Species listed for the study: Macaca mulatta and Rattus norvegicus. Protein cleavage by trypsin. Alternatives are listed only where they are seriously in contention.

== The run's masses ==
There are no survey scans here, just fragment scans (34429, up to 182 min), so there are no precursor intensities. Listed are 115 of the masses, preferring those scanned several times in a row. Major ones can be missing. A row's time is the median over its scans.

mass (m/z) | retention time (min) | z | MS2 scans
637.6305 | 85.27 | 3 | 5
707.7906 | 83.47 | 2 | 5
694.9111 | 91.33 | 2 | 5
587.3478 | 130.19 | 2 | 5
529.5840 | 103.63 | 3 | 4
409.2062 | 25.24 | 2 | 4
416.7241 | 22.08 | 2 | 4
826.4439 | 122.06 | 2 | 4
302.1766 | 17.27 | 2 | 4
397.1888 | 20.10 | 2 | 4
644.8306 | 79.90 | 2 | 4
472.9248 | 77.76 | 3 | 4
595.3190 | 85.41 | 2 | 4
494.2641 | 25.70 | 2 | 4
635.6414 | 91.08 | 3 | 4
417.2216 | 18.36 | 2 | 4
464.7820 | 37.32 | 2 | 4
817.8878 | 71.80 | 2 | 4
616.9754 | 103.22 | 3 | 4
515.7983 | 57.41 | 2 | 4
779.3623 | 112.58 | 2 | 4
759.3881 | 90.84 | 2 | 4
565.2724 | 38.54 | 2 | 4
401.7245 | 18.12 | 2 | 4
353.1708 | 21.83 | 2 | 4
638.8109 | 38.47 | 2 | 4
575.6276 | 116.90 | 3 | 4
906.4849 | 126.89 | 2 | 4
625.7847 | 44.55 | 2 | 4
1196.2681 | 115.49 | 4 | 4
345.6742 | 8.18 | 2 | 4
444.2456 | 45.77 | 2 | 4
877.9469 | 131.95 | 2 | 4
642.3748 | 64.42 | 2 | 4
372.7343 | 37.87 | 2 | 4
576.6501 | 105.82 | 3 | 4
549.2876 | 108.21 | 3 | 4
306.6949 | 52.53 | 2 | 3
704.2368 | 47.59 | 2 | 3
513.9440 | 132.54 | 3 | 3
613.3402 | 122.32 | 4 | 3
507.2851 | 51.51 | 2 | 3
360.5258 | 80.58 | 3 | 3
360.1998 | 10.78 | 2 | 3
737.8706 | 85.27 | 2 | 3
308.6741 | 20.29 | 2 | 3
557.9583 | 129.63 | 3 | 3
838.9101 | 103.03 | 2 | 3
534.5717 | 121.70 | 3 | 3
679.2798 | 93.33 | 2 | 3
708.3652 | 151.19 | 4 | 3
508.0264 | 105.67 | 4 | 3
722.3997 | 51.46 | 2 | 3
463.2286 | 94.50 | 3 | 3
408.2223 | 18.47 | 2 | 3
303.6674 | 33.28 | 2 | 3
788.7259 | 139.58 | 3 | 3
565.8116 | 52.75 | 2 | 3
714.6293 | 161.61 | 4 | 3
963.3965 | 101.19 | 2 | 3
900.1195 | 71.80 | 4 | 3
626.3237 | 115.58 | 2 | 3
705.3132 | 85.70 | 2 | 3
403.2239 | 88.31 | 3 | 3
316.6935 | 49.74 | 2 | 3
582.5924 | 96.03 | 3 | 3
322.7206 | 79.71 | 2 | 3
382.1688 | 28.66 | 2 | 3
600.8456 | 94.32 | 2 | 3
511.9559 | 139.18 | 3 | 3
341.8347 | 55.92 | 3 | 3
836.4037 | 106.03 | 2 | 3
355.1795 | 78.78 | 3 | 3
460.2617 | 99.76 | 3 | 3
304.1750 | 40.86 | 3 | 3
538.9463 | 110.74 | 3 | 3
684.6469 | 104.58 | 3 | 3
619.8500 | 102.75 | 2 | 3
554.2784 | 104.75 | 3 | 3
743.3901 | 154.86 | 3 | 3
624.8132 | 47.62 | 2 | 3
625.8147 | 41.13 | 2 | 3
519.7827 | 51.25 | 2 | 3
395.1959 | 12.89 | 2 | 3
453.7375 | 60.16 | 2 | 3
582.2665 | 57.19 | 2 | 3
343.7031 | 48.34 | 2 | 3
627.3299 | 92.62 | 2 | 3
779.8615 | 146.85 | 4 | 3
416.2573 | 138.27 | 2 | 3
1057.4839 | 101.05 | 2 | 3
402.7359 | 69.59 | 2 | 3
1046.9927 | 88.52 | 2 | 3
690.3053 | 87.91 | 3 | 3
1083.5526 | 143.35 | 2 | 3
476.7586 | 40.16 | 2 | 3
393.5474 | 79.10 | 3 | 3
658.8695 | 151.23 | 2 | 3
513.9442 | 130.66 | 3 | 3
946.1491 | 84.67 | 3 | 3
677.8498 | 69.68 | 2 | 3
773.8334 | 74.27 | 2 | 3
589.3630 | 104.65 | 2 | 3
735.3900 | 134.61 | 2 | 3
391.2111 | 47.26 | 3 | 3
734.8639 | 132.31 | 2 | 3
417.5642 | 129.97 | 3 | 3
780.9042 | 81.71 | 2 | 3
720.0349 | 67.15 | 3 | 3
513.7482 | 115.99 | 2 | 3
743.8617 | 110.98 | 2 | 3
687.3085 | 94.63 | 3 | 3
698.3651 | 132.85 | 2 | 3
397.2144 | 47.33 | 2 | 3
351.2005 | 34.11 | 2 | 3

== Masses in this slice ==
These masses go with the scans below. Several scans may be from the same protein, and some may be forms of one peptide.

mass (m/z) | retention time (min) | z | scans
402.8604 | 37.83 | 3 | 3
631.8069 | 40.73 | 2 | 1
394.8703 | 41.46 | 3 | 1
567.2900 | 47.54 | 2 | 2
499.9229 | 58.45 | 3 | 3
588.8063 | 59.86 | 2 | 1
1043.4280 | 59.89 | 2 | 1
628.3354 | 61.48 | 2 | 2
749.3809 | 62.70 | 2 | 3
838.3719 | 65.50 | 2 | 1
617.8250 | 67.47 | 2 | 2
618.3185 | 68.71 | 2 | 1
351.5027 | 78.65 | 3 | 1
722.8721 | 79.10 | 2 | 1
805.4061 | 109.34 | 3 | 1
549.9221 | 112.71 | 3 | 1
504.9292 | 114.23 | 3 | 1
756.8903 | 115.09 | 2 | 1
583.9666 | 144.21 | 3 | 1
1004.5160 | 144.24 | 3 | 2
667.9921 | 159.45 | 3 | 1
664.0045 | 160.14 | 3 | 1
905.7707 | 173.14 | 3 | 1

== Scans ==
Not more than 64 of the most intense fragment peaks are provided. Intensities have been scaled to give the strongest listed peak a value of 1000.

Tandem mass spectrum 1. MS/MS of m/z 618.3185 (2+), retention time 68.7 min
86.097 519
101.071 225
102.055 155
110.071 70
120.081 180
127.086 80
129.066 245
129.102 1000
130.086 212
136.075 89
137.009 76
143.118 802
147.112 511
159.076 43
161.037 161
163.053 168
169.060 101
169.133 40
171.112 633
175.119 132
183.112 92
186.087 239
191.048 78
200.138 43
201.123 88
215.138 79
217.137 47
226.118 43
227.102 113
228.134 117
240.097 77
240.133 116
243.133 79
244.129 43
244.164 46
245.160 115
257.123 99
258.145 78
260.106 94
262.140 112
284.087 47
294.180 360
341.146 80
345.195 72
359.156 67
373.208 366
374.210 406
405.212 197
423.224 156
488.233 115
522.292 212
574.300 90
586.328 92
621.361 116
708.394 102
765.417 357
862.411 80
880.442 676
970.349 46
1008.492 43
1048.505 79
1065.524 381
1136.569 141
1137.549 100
Identified fragments:
101.071: imm Q
120.081: imm F
129.066: internal AG
129.102: y1-H2O
130.086: y1-NH3
143.118: a2
147.112: y1
171.112: b2
186.087: internal GQ
200.138: a3
226.118: internal GSV-H2O
228.134: b3
244.129: internal GSV
257.123: internal AGQ
294.180: y2
359.156: internal DGSV
374.210: y7-H2O^2+
405.212: y3-H2O
423.224: y3
522.292: y4
621.361: y5
708.394: y6
765.417: y7
880.442: y8
1008.492: y9
1048.505: y10-NH3
1065.524: y10
1136.569: y11
Leading candidate: VAGQDGSVVQ[Deamidated]FK
Estimated confidence: 0.99
Source protein: Small ubiquitin-related modifier 3 (Sumo3, Q5XIF4, Rattus norvegicus) (or a close relative)

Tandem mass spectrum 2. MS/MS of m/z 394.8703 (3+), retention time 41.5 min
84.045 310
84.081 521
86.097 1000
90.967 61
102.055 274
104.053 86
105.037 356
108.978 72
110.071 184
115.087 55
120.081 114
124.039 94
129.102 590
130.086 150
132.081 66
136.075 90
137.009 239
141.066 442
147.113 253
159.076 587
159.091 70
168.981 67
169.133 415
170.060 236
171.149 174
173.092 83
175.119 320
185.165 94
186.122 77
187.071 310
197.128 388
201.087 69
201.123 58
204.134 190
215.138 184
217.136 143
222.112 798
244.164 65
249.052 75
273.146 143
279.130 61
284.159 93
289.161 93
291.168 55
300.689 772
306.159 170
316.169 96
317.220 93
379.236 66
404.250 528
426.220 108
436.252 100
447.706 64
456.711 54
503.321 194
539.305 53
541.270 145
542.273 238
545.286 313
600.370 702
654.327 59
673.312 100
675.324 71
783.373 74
Identified fragments:
84.045: imm E-H2O
86.097: imm L/I
102.055: imm E
110.071: imm H
171.149: a2
175.119: y1
289.161: y3
426.220: y4
447.706: y8-H2O^2+
456.711: y8^2+
539.305: y5
654.327: y6
783.373: y7
Leading candidate: VVAEEDLHGGR via the M+1 peak
Estimated confidence: 0.95
Source protein: Crystallin zeta (ERICH3, F7GVW6)

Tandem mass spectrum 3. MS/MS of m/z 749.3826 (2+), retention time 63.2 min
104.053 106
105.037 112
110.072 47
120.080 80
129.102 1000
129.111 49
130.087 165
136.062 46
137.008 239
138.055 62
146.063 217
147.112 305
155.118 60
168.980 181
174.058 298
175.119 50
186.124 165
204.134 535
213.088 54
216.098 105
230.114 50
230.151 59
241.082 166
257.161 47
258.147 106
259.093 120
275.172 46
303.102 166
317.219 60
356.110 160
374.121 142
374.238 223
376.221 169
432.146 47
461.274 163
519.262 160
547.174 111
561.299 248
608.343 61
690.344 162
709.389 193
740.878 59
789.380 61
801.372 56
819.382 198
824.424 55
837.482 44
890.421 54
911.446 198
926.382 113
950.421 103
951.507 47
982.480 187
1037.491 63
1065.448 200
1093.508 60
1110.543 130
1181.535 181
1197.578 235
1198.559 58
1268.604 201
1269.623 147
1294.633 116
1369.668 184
Identified fragments:
120.080: imm F
129.102: y1-H2O
130.087: y1-NH3
147.112: y1
186.124: y2-H2O
204.134: y2
230.151: b2
258.147: internal SGI
317.219: y3
374.238: y4
461.274: y5
608.343: y6
709.389: y7
740.878: precursor-NH3^2+
789.380: b8
824.424: y8
890.421: b9
911.446: y9
982.480: y10
1037.491: b10
1093.508: y11-NH3
1110.543: y11
1181.535: b12
1197.578: y12
1268.604: y13
1294.633: b13
1369.668: y14
Leading candidate: KTASQASDTFSGIGK
Estimated confidence: 0.99
Source protein: Adipose specific 2 (C10orf116, F7H4Y0)

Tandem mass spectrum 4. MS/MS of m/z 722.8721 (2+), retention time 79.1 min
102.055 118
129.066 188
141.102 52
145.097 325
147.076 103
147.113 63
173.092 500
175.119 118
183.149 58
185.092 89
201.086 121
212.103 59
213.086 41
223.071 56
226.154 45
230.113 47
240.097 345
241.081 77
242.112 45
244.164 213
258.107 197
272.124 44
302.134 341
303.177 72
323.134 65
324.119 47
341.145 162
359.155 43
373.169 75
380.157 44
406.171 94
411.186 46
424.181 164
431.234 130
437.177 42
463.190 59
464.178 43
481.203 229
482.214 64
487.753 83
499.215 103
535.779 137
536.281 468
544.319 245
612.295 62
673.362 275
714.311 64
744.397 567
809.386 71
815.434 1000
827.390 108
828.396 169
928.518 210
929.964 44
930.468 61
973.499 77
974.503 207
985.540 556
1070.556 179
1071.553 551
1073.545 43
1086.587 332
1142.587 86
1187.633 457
Identified fragments:
102.055: a1
175.119: y1
201.086: internal AE
230.113: a2
240.097: b2-H2O
241.081: b2-NH3
258.107: b2
272.124: internal AAE
303.177: y2
341.145: b3-H2O
359.155: b3
431.234: y3
499.215: b5-H2O
544.319: y4
612.295: b6-H2O
673.362: y5
744.397: y6
815.434: y7
928.518: y8
985.540: y9
1086.587: y10
1187.633: y11
Leading candidate: EQTTGLAAELQQR
Estimated confidence: 0.99
Source protein: GRIP1-associated protein 1 (EGK_20479, A0A8J8YEX6)
Likely interfering peptide: TAEAPPSEAMTLPK (2+, m/z 721.86): y1 147.113, b2 173.092, y2 244.164, b3 302.134, b4 373.169, y9 973.499, y10 1070.556

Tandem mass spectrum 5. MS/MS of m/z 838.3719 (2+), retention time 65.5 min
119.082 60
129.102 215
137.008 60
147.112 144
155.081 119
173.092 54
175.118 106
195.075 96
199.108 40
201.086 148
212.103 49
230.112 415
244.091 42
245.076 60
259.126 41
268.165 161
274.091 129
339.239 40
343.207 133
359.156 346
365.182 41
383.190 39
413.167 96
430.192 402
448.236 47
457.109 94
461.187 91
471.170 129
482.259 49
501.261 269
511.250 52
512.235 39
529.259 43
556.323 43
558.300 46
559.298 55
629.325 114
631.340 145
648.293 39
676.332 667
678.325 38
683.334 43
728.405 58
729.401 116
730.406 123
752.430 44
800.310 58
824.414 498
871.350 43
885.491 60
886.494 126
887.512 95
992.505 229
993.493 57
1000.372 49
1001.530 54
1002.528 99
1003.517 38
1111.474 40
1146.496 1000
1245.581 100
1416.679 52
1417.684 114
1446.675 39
Identified fragments:
129.102: y1-H2O
147.112: y1
155.081: internal TA-H2O
173.092: internal TA
201.086: internal EA
212.103: b2-H2O
230.112: b2
245.076: internal ED
259.126: y2-NH3
268.165: internal AVP
359.156: b3
413.167: b4-NH3
430.192: b4
448.236: y4
471.170: internal PEED
501.261: a5
511.250: b5-H2O
512.235: b5-NH3
529.259: b5
676.332: y6
1146.496: y10
1245.581: y11
Leading candidate: TQEAVPEEDPMTAEK via the M+1 peak
Estimated confidence: 0.90
Source protein: Crystallin zeta (ERICH3, F7GVW6)

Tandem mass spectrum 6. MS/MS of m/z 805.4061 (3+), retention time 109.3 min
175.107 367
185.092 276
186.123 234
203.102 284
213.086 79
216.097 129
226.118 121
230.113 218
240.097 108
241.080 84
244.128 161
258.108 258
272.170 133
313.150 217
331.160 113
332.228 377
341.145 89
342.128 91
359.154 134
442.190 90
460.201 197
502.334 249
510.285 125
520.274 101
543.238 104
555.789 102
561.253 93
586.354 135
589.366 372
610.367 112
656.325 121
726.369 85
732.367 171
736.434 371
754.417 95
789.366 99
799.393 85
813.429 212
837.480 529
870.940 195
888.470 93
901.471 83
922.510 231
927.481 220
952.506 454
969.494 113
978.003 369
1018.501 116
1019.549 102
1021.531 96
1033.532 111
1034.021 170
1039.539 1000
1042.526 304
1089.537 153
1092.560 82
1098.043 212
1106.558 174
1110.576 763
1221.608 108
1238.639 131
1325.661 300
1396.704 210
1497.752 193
Identified fragments:
175.107: a2
185.092: b2-H2O
186.123: internal GK
203.102: b2
216.097: internal SQ
230.113: internal TQ
240.097: internal QE-H2O
244.128: internal DK
258.108: internal QE
313.150: b3-H2O
331.160: b3
332.228: y3
341.145: internal TQE-H2O
359.154: internal TQE
442.190: b4-H2O
460.201: b4
502.334: y5
520.274: y10^2+
543.238: b5-H2O
555.789: y11^2+
561.253: b5
589.366: y6
656.325: b6-H2O
736.434: y7
789.366: b7
799.393: precursor-H2O^3+
813.429: y16^2+
837.480: y8
870.940: y17^2+
927.481: y18^2+
952.506: y9
969.494: y19-NH3^2+
978.003: y19^2+
1018.501: b9
1021.531: y10-H2O
1034.021: y20-NH3^2+
1039.539: y10
1042.526: y20^2+
1089.537: b10
1092.560: y11-H2O
1098.043: y21-NH3^2+
1106.558: y21^2+
1110.576: y11
1221.608: y12-NH3
1238.639: y12
1325.661: y13
1396.704: y14
1497.752: y15
Leading candidate: TTQETIDKTASQASDTFSGIGKK
Estimated confidence: 0.99
Source protein: Adipose specific 2 (C10orf116, F7H4Y0)

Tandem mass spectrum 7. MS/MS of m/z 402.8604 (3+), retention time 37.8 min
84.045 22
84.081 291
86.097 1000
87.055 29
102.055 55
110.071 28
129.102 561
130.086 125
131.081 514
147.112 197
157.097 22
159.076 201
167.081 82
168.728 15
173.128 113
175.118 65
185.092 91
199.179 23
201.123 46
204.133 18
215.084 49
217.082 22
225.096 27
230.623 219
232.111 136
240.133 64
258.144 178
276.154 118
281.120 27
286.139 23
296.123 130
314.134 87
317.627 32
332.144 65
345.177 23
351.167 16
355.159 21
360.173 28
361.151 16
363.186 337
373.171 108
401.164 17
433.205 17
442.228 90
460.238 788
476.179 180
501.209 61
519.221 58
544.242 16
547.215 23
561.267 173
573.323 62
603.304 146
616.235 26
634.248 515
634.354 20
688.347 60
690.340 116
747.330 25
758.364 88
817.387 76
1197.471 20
Identified fragments:
84.045: imm E-H2O
84.081: imm K-NH3
86.097: imm L/I
102.055: imm E
129.102: y1-H2O
130.086: y1-NH3
131.081: a2
147.112: y1
157.097: internal PS-CO
159.076: b2
167.081: internal PS-H2O
185.092: internal PS
217.082: internal SE
230.623: y4^2+
232.111: internal CK
258.144: y2-H2O
276.154: y2
296.123: internal PSE-H2O
314.134: internal PSE
317.627: b6^2+
345.177: y3-H2O
355.159: internal KED-H2O
361.151: internal CKE
363.186: y3
373.171: internal KED
442.228: y4-H2O
460.238: y4
476.179: internal CKED
501.209: b5-H2O
519.221: b5
573.323: y5
616.235: b6-H2O
634.248: b6
688.347: y6
747.330: b7
817.387: y7
Leading candidate: SACKEDIPSEK
Estimated confidence: 0.99
Source protein: Astrocytic phosphoprotein PEA-15 (Pea15, Q5U318, Rattus norvegicus)

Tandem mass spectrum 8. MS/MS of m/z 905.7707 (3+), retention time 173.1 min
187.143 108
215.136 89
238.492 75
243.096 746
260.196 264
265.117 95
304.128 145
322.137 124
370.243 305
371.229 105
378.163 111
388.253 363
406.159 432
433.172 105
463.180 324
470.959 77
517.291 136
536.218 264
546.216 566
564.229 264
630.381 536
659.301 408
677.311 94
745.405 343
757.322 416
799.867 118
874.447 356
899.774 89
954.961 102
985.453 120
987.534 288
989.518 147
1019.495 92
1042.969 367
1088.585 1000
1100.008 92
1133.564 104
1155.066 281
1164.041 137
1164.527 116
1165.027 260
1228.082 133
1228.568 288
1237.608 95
Identified fragments:
260.196: y2
370.243: y3-H2O
371.229: y3-NH3
388.253: y3
517.291: y4
630.381: y5
745.405: y6
874.447: y7
899.774: precursor-H2O^3+
987.534: y8
1088.585: y9
Leading candidate: AEY[Phospho]GTLLQDLTN[Deamidated]NITLEDLEQLK
Estimated confidence: 0.40
Other contenders: AEY[Phospho]GTLLQDLTNN[Deamidated]ITLEDLEQLK (confidence 0.30); AEYGT[Phospho]LLQDLTNNITLEDLEQLK via the M+1 peak (confidence 0.05)
Source protein: Astrocytic phosphoprotein PEA-15 (Pea15, Q5U318, Rattus norvegicus), if the peptide is right

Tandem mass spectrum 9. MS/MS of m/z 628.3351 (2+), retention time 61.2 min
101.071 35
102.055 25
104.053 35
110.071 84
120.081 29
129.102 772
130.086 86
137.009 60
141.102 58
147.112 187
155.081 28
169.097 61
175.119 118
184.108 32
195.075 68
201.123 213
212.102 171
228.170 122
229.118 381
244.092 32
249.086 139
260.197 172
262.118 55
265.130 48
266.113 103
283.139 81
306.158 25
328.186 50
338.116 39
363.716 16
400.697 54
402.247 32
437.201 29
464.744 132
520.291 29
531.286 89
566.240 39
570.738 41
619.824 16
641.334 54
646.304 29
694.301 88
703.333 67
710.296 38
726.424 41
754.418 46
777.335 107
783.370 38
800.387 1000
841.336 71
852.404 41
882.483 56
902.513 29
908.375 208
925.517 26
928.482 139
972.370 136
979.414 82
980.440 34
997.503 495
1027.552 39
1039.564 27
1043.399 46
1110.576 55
Identified fragments:
102.055: imm E
175.119: y1
201.123: a2
229.118: b2
328.186: b3
400.697: y7^2+
402.247: y3
464.744: y8^2+
531.286: y4
619.824: precursor-NH3^2+
703.333: y6
800.387: y7
928.482: y8
1027.552: y9
Leading candidate: DLVKPGDENLR
Estimated confidence: 0.99
Source protein: GRIP1-associated protein 1 (EGK_20479, A0A8J8YEX6)
Likely interfering peptide: NPAMM[Oxidation]QEMMR (2+, m/z 627.76): b2 212.102, b3 283.139, y2 306.158, y3 437.201, y4 566.240, y5 694.301, y6 841.336, y7 972.370

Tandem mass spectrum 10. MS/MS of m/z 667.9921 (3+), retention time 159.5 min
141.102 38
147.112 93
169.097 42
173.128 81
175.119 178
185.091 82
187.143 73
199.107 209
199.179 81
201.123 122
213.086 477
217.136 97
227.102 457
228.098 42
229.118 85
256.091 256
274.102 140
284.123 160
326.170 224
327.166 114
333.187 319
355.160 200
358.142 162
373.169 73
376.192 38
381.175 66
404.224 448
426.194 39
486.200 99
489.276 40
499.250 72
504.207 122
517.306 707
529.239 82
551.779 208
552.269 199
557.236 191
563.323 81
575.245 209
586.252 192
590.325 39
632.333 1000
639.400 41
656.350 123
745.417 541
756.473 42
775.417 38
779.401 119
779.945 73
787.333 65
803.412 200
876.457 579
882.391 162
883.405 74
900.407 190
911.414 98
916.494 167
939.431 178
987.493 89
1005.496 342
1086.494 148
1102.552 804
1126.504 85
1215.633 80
Identified fragments: none
Leading candidate: unassigned

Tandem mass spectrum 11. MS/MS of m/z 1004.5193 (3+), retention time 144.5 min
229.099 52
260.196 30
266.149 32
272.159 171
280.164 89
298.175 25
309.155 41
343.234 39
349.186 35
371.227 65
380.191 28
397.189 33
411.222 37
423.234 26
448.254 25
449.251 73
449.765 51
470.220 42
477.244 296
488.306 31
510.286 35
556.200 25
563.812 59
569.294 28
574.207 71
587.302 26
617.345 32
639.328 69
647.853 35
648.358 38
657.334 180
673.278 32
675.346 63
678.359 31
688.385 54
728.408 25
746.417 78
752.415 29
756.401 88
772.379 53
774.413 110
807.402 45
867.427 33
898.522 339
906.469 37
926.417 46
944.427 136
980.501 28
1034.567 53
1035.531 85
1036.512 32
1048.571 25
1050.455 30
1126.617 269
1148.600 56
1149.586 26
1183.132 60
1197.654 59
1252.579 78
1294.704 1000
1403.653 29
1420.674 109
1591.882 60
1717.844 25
Identified fragments:
229.099: internal PM
260.196: y2
266.149: internal PAP
272.159: b3
280.164: internal PTV-H2O
298.175: internal PTV
309.155: internal PPGG
343.234: a4
371.227: b4
380.191: internal PGGPA
397.189: internal PAPM
411.222: internal PLAE
449.765: y8^2+
477.244: internal PPGGPA
488.306: y4
563.812: y10^2+
569.294: b6-H2O
587.302: b6
617.345: y5
647.853: y12^2+
648.358: y12^2+ iso1
688.385: y6
772.379: b8
898.522: y8
926.417: b10-H2O
944.427: b10
1034.567: y21^2+
1126.617: y10
1197.654: y11
1252.579: b14
1294.704: y12
1403.653: b16-NH3
1420.674: b16
1591.882: y15
1717.844: b19
Leading candidate: SLAVSEGQGDPPGGPAPTVPAPMPLAEVELK
Estimated confidence: 0.99
Source protein: GRIP1-associated protein 1 (EGK_20479, A0A8J8YEX6)

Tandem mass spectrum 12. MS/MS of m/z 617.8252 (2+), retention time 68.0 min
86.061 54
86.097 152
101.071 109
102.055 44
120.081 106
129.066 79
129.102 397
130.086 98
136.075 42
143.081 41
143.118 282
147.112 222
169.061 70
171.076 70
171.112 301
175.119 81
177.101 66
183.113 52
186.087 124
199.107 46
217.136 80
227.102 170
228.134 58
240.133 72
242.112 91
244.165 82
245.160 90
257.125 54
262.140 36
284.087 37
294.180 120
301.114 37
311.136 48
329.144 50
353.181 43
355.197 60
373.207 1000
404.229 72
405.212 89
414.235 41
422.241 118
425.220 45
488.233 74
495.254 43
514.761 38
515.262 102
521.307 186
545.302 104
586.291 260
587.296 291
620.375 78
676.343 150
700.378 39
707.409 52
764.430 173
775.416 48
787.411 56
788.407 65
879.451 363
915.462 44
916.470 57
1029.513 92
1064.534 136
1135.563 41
Against scan 1, this peptide measures about 0.99 Da lighter. Shared peaks include that scan's b2, b3, y1 and y2. Shifted by that mass: that scan's y3 to 422.241, y4 to 521.307, y5 to 620.375, y6 to 707.409, y7 to 764.430.
Identified fragments:
101.071: imm Q
120.081: imm F
129.102: y1-H2O
130.086: y1-NH3
143.118: a2
147.112: y1
171.112: b2
228.134: b3
257.125: internal AGQ
294.180: y2
301.114: internal GQD
404.229: y3-H2O
405.212: y3-NH3
414.235: internal SVVQ
422.241: y3
495.254: y9-H2O^2+
521.307: y4
620.375: y5
707.409: y6
764.430: y7
879.451: y8
1064.534: y10
1135.563: y11
Leading candidate: VAGQDGSVVQFK
Estimated confidence: 0.80
Other contenders: AVGQDGSVVQFK (confidence 0.20)
Another sequence also explains some of the peaks.
Source protein: Small ubiquitin-related modifier 3 (Sumo3, Q5XIF4, Rattus norvegicus) (or a close relative), if the peptide is right

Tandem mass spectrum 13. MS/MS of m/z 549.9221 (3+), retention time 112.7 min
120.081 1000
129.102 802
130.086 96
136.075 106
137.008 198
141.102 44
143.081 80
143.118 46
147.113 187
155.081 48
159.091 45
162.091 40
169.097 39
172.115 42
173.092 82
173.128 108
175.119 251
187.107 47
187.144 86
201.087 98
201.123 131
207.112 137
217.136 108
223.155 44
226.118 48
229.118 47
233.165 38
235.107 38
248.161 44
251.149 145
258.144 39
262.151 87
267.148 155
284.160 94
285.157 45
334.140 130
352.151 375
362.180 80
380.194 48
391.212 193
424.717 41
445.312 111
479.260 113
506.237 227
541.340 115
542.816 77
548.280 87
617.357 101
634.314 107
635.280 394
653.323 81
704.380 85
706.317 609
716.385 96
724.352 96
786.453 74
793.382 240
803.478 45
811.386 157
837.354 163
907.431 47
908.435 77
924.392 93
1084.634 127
Identified fragments:
175.119: y1
223.155: a2
251.149: b2
362.180: b3-H2O
380.194: b3
391.212: y3
479.260: b4
506.237: y4
548.280: b5-H2O
635.280: y5
653.323: b6
706.317: y6
724.352: b7
793.382: b8-H2O
811.386: b8
837.354: y7
924.392: y8
Leading candidate: HLEVSSASMAEDLCR
Estimated confidence: 0.99
Source protein: GRIP1-associated protein 1 (EGK_20479, A0A8J8YEX6)

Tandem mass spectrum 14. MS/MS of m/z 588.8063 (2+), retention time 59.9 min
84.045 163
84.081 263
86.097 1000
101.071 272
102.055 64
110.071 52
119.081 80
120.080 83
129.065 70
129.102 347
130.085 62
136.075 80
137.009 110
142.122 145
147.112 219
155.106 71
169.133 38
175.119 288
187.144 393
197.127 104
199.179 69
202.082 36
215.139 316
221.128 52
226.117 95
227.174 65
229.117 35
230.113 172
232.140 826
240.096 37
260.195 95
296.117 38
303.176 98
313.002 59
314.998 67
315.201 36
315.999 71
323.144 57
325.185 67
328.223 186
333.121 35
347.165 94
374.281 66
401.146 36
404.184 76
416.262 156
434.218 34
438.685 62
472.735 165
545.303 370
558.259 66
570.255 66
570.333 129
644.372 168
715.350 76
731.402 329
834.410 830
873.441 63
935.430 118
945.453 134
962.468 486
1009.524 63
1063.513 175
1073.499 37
Identified fragments:
84.045: imm E-H2O
86.097: imm L/I
101.071: imm Q
102.055: imm E
175.119: y1
187.144: a2
197.127: b2-H2O
215.139: b2
229.117: internal VE
230.113: internal TQ
303.176: y2
315.201: a3
325.185: b3-H2O
333.121: internal TQC
416.262: y3
472.735: y8-H2O^2+
545.303: y4
644.372: y5
731.402: y6
834.410: y7
945.453: y8-NH3
962.468: y8
1063.513: y9
Leading candidate: ITQCSVEIQR
Estimated confidence: 0.99
Source protein: Syntaxin-7 (STX7, F7ATP9)

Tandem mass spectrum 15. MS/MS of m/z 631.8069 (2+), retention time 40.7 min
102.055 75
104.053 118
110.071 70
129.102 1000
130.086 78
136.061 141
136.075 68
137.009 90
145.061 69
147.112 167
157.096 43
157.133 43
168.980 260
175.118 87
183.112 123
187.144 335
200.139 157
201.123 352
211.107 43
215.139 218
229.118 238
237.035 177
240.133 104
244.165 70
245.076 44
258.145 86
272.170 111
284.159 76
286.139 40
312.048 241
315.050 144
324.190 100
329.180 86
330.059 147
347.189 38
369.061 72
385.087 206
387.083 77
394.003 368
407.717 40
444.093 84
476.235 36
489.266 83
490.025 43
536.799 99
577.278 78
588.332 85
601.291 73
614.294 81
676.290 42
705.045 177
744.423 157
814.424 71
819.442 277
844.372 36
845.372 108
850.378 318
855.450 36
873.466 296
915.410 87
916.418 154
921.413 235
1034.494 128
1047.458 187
Identified fragments:
102.055: a1
129.102: y1-H2O
130.086: y1-NH3
147.112: y1
201.123: a2
211.107: b2-H2O
229.118: b2
258.145: y2-H2O
324.190: b3-H2O
329.180: internal LAGS
476.235: y4
577.278: y5
850.378: y8
921.413: y9
1034.494: y10
Leading candidate: EVLAGSETAEEK
Estimated confidence: 0.98
Source protein: Crystallin zeta (ERICH3, F7GVW6)

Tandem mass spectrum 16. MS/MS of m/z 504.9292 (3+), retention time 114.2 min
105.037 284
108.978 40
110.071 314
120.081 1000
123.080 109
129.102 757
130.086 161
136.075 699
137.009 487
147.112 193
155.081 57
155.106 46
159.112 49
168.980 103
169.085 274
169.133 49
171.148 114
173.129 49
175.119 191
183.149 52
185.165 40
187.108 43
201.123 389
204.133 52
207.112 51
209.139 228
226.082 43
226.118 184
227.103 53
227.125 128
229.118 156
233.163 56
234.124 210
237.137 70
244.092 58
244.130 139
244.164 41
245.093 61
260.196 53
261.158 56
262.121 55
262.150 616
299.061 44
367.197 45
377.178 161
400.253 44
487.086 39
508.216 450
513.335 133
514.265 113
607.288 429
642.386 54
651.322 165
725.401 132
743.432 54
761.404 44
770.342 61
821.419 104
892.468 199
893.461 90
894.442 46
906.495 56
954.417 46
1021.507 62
Identified fragments:
136.075: imm Y
175.119: y1
262.150: y2
377.178: y3
400.253: b4
508.216: y4
513.335: b5
607.288: y5
642.386: b6
743.432: b7
770.342: y6
906.495: b8
Leading candidate: KSAIIETYVMDSR
Estimated confidence: 0.99
Source protein: GRIP1-associated protein 1 (EGK_20479, A0A8J8YEX6)
Likely interfering peptide: VENFEAAVHFYGK (3+, m/z 504.25): y1 147.112, y2 204.133, b2 229.118, y3 367.197, y4 514.265, y5 651.322, y8 892.468, y9 1021.507

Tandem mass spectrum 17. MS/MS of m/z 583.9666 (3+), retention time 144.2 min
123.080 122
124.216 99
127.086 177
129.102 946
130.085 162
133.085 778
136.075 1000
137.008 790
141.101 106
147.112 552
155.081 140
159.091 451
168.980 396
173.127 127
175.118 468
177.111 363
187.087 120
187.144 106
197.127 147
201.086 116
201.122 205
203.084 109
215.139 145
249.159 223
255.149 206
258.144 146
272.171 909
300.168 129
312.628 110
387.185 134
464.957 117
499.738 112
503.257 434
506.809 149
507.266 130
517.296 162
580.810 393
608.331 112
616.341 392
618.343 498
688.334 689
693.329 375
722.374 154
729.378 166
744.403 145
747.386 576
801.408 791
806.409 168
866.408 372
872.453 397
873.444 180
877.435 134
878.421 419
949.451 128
Identified fragments:
129.102: y1-H2O
130.085: y1-NH3
147.112: y1
258.144: y2-H2O
387.185: y3-NH3
517.296: y4
618.343: y5
688.334: b6
729.378: y6-H2O
747.386: y6
801.408: b7
872.453: b8
878.421: y7
949.451: y8
Leading candidate: KAMLDELAMETLQEK
Estimated confidence: 0.90
Source protein: GRIP1-associated protein 1 (EGK_20479, A0A8J8YEX6)

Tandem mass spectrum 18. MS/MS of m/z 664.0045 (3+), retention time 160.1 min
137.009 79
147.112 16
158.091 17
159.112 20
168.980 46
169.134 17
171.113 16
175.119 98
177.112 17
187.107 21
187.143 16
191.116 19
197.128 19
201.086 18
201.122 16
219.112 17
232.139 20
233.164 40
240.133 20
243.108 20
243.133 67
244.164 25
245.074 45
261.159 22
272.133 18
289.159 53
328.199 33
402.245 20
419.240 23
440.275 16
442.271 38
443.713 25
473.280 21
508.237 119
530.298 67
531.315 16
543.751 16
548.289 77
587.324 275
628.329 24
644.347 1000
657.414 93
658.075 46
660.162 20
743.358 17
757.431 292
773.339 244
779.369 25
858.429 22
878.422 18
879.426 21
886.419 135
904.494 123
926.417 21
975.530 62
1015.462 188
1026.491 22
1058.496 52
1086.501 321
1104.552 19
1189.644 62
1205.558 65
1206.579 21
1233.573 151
Identified fragments:
158.091: y1-NH3
171.113: internal LG
175.119: y1
191.116: internal AF-CO
201.086: internal EA
219.112: internal AF
232.139: y2
233.164: internal FL-CO
243.108: internal GGGA
243.133: internal EL
245.074: internal DE
261.159: internal FL
272.133: y3-NH3
289.159: y3
402.245: y4
443.713: b8^2+
473.280: y5
508.237: b9^2+
530.298: y6
543.751: b10^2+
587.324: y7
644.347: y8
757.431: y9
773.339: b7
858.429: a8
886.419: b8
904.494: y10
975.530: y11
1015.462: b9
1086.501: b10
1233.573: b11
Leading candidate: ERTAADELEAFLGGGALGGR
Estimated confidence: 0.99
Source protein: Rab-like protein 6 (C9orf86, I0FT90)

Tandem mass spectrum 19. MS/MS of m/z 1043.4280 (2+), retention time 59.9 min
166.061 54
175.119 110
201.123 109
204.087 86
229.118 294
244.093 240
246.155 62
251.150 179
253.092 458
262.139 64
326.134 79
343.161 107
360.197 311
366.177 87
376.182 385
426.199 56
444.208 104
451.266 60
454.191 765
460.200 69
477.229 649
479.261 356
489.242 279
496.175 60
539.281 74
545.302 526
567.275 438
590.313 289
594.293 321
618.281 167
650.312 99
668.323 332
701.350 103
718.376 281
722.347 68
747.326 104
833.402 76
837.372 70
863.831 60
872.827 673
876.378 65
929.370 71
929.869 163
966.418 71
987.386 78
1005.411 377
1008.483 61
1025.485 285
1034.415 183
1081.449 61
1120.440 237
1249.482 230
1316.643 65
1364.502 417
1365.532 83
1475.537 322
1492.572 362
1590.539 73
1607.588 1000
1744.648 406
Identified fragments:
175.119: y1
201.123: a2
229.118: b2
244.093: internal DQ
251.150: internal IH
253.092: internal HD
360.197: y3
366.177: internal IHD
451.266: a4
479.261: b4
489.242: y4
496.175: internal HDQD
594.293: b5
618.281: y5
722.347: b6
747.326: y6
837.372: b7
863.831: b14^2+
872.827: y14^2+
876.378: y7
929.370: y15^2+
966.418: b8
1005.411: y8
1034.415: precursor-H2O^2+
1081.449: b9
1120.440: y9
1249.482: y10
1364.502: y11
1475.537: y12-NH3
1492.572: y12
1607.588: y13
1744.648: y14
Leading candidate: DLIHDQDEDEEEEEGQR
Estimated confidence: 0.99
Source protein: NSFL1 cofactor p47 (NSFL1C, F6XMH7)

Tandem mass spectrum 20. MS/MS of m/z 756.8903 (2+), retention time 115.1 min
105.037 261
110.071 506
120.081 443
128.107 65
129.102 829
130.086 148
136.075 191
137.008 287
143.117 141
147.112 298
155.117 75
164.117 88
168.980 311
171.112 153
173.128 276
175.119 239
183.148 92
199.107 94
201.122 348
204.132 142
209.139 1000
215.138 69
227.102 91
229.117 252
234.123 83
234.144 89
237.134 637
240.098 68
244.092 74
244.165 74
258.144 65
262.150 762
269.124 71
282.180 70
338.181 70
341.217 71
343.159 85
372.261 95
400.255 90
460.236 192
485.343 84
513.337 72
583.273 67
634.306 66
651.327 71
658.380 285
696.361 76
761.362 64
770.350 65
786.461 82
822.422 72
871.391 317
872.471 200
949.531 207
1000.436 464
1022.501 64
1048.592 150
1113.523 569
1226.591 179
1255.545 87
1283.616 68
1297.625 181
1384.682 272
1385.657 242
Same neutral mass as scan 16, at another charge. The peaks in common include scan 16's b4, b5, y1, y2 and y6.
Identified fragments:
136.075: imm Y
175.119: y1
199.107: b2-NH3
262.150: y2
372.261: a4
400.255: b4
485.343: a5
513.337: b5
770.350: y6
871.391: y7
1000.436: y8
1113.523: y9
1226.591: y10
1297.625: y11
1384.682: y12
Leading candidate: KSAIIETYVMDSR
Estimated confidence: 0.99
Source protein: GRIP1-associated protein 1 (EGK_20479, A0A8J8YEX6)

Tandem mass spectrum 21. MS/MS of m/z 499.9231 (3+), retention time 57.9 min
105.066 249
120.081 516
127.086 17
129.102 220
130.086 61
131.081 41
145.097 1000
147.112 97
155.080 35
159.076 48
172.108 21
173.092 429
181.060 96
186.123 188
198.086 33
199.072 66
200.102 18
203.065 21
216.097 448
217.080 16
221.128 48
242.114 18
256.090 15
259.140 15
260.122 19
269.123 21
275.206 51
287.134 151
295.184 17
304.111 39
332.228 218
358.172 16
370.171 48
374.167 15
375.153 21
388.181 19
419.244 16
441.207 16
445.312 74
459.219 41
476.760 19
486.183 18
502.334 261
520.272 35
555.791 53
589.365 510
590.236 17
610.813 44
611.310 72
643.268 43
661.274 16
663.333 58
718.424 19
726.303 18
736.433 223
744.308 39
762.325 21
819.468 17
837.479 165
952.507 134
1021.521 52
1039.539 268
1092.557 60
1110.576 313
Relative to scan 6, the neutral mass is about 916.45 Da lighter. Shared peaks include scan 6's y6, y7, y8, y9, y10, y10^2+, y11 and y11^2+. Shifted by that mass: that scan's b10 to 173.092 (b2 here).
Identified fragments:
120.081: imm F
129.102: y1-H2O
130.086: y1-NH3
131.081: internal AS-CO
145.097: a2
147.112: y1
155.080: b2-H2O
159.076: internal AS
172.108: internal QA-CO
173.092: b2
186.123: internal GK
198.086: internal SQ-H2O
199.072: internal DT-H2O
200.102: internal QA
203.065: internal SD
216.097: internal SQ
217.080: internal DT
242.114: b3-H2O
260.122: b3
269.123: internal ASQ-H2O
275.206: y2
287.134: internal ASQ
295.184: y6^2+
304.111: internal SDT
332.228: y3
358.172: internal ASQA
370.171: b4-H2O
374.167: internal SQAS
388.181: b4
419.244: y8^2+
441.207: b5-H2O
445.312: y4
459.219: b5
476.760: y9^2+
502.334: y5
520.272: y10^2+
555.791: y11^2+
589.365: y6
610.813: y12-H2O^2+
611.310: y12-NH3^2+
643.268: b7-H2O
661.274: b7
663.333: y13^2+
718.424: y7-H2O
736.433: y7
744.308: b8-H2O
762.325: b8
819.468: y8-H2O
837.479: y8
952.507: y9
1021.521: y10-H2O
1039.539: y10
1092.557: y11-H2O
1110.576: y11
Leading candidate: TASQASDTFSGIGKK
Estimated confidence: 0.99
Source protein: Adipose specific 2 (C10orf116, F7H4Y0)

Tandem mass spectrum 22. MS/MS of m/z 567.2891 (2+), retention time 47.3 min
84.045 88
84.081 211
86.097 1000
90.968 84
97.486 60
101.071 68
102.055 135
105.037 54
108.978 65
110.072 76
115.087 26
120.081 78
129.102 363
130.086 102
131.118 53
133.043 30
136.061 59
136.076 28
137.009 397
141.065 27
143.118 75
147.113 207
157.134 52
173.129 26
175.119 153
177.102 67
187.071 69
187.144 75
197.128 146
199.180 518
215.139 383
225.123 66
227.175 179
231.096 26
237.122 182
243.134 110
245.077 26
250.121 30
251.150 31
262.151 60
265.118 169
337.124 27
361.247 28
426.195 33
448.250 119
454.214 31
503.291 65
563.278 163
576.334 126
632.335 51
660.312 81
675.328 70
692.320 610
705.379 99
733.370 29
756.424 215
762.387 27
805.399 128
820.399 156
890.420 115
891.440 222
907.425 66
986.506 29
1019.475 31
Identified fragments:
84.045: imm E-H2O
84.081: imm K-NH3
86.097: imm L/I
101.071: imm Q
102.055: a1
129.102: y1-H2O
130.086: y1-NH3
147.113: y1
215.139: a2
225.123: b2-H2O
243.134: b2
361.247: y3
576.334: y5
705.379: y6
820.399: y7
891.440: y8
986.506: y9-H2O
Leading candidate: ELADESQTLK
Estimated confidence: 0.90
Source protein: NSFL1 cofactor p47 (NSFL1C, F6XMH7)

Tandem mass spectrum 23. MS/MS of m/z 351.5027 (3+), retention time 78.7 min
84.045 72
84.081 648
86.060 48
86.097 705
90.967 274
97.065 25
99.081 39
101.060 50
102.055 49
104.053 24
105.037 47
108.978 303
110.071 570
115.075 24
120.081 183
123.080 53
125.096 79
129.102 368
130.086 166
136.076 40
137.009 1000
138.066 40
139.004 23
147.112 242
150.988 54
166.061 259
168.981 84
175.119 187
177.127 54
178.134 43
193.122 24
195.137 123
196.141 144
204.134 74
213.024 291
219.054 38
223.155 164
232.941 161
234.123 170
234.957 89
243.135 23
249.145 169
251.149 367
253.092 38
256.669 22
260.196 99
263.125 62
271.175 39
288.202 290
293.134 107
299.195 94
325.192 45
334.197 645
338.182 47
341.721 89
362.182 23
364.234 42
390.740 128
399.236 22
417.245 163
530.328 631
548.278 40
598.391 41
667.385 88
Identified fragments: none
Leading candidate: unassigned

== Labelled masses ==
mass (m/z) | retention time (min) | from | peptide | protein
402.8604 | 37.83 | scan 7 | SACKEDIPSEK | Pea15
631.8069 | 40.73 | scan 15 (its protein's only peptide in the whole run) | EVLAGSETAEEK | ERICH3 (rests on one peptide)
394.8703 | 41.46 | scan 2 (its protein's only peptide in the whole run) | VVAEEDLHGGR via the M+1 peak | ERICH3 (rests on one peptide)
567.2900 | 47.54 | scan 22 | ELADESQTLK | NSFL1C
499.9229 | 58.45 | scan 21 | TASQASDTFSGIGKK | C10orf116
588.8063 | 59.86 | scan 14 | ITQCSVEIQR | STX7
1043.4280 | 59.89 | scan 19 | DLIHDQDEDEEEEEGQR | NSFL1C
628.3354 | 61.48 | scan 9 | DLVKPGDENLR | GRIP1-associated protein 1 (A0A8J8YEX6)
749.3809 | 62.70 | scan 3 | KTASQASDTFSGIGK | C10orf116
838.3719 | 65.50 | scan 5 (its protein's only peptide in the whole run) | TQEAVPEEDPMTAEK via the M+1 peak | ERICH3 (rests on one peptide)
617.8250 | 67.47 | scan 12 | VAGQDGSVVQFK (uncertain) | Sumo3 (or a close relative), if the peptide is right
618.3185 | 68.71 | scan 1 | VAGQDGSVVQ[Deamidated]FK | Sumo3 (or a close relative)
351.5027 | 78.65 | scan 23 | not assigned | -
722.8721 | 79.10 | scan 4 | EQTTGLAAELQQR | GRIP1-associated protein 1 (A0A8J8YEX6)
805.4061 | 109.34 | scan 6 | TTQETIDKTASQASDTFSGIGKK | C10orf116
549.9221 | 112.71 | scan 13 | HLEVSSASMAEDLCR | GRIP1-associated protein 1 (A0A8J8YEX6)
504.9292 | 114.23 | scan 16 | KSAIIETYVMDSR | GRIP1-associated protein 1 (A0A8J8YEX6)
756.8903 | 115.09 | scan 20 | KSAIIETYVMDSR | GRIP1-associated protein 1 (A0A8J8YEX6)
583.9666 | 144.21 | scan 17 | KAMLDELAMETLQEK | GRIP1-associated protein 1 (A0A8J8YEX6)
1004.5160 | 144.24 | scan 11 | SLAVSEGQGDPPGGPAPTVPAPMPLAEVELK | GRIP1-associated protein 1 (A0A8J8YEX6)
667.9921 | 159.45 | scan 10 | not assigned | -
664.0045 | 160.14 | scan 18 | ERTAADELEAFLGGGALGGR | C9orf86
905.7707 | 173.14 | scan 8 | AEY[Phospho]GTLLQDLTN[Deamidated]NITLEDLEQLK (only a guess) | Pea15, if the peptide is right

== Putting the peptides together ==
- Scans 2, 5 and 15: 3 peptides of Crystallin zeta (ERICH3, F7GVW6). These scans cover residues 1309-1323, 1376-1386 and 1397-1408 of its 1569 residues.
- Scans 3, 6 and 21: 3 peptides of Adipose specific 2 (C10orf116, F7H4Y0). These scans cover residues 49-71 of its 76 residues.
- Scans 4, 9, 11, 13, 16, 17 and 20: 6 peptides of GRIP1-associated protein 1 (EGK_20479, A0A8J8YEX6). These scans cover residues 165-195, 361-373, 430-444, 731-758 and 779-789 of its 841 residues.
- Scans 19 and 22: 2 peptides of NSFL1 cofactor p47 (NSFL1C, F6XMH7). These scans cover residues 77-93 and 349-358 of its 372 residues.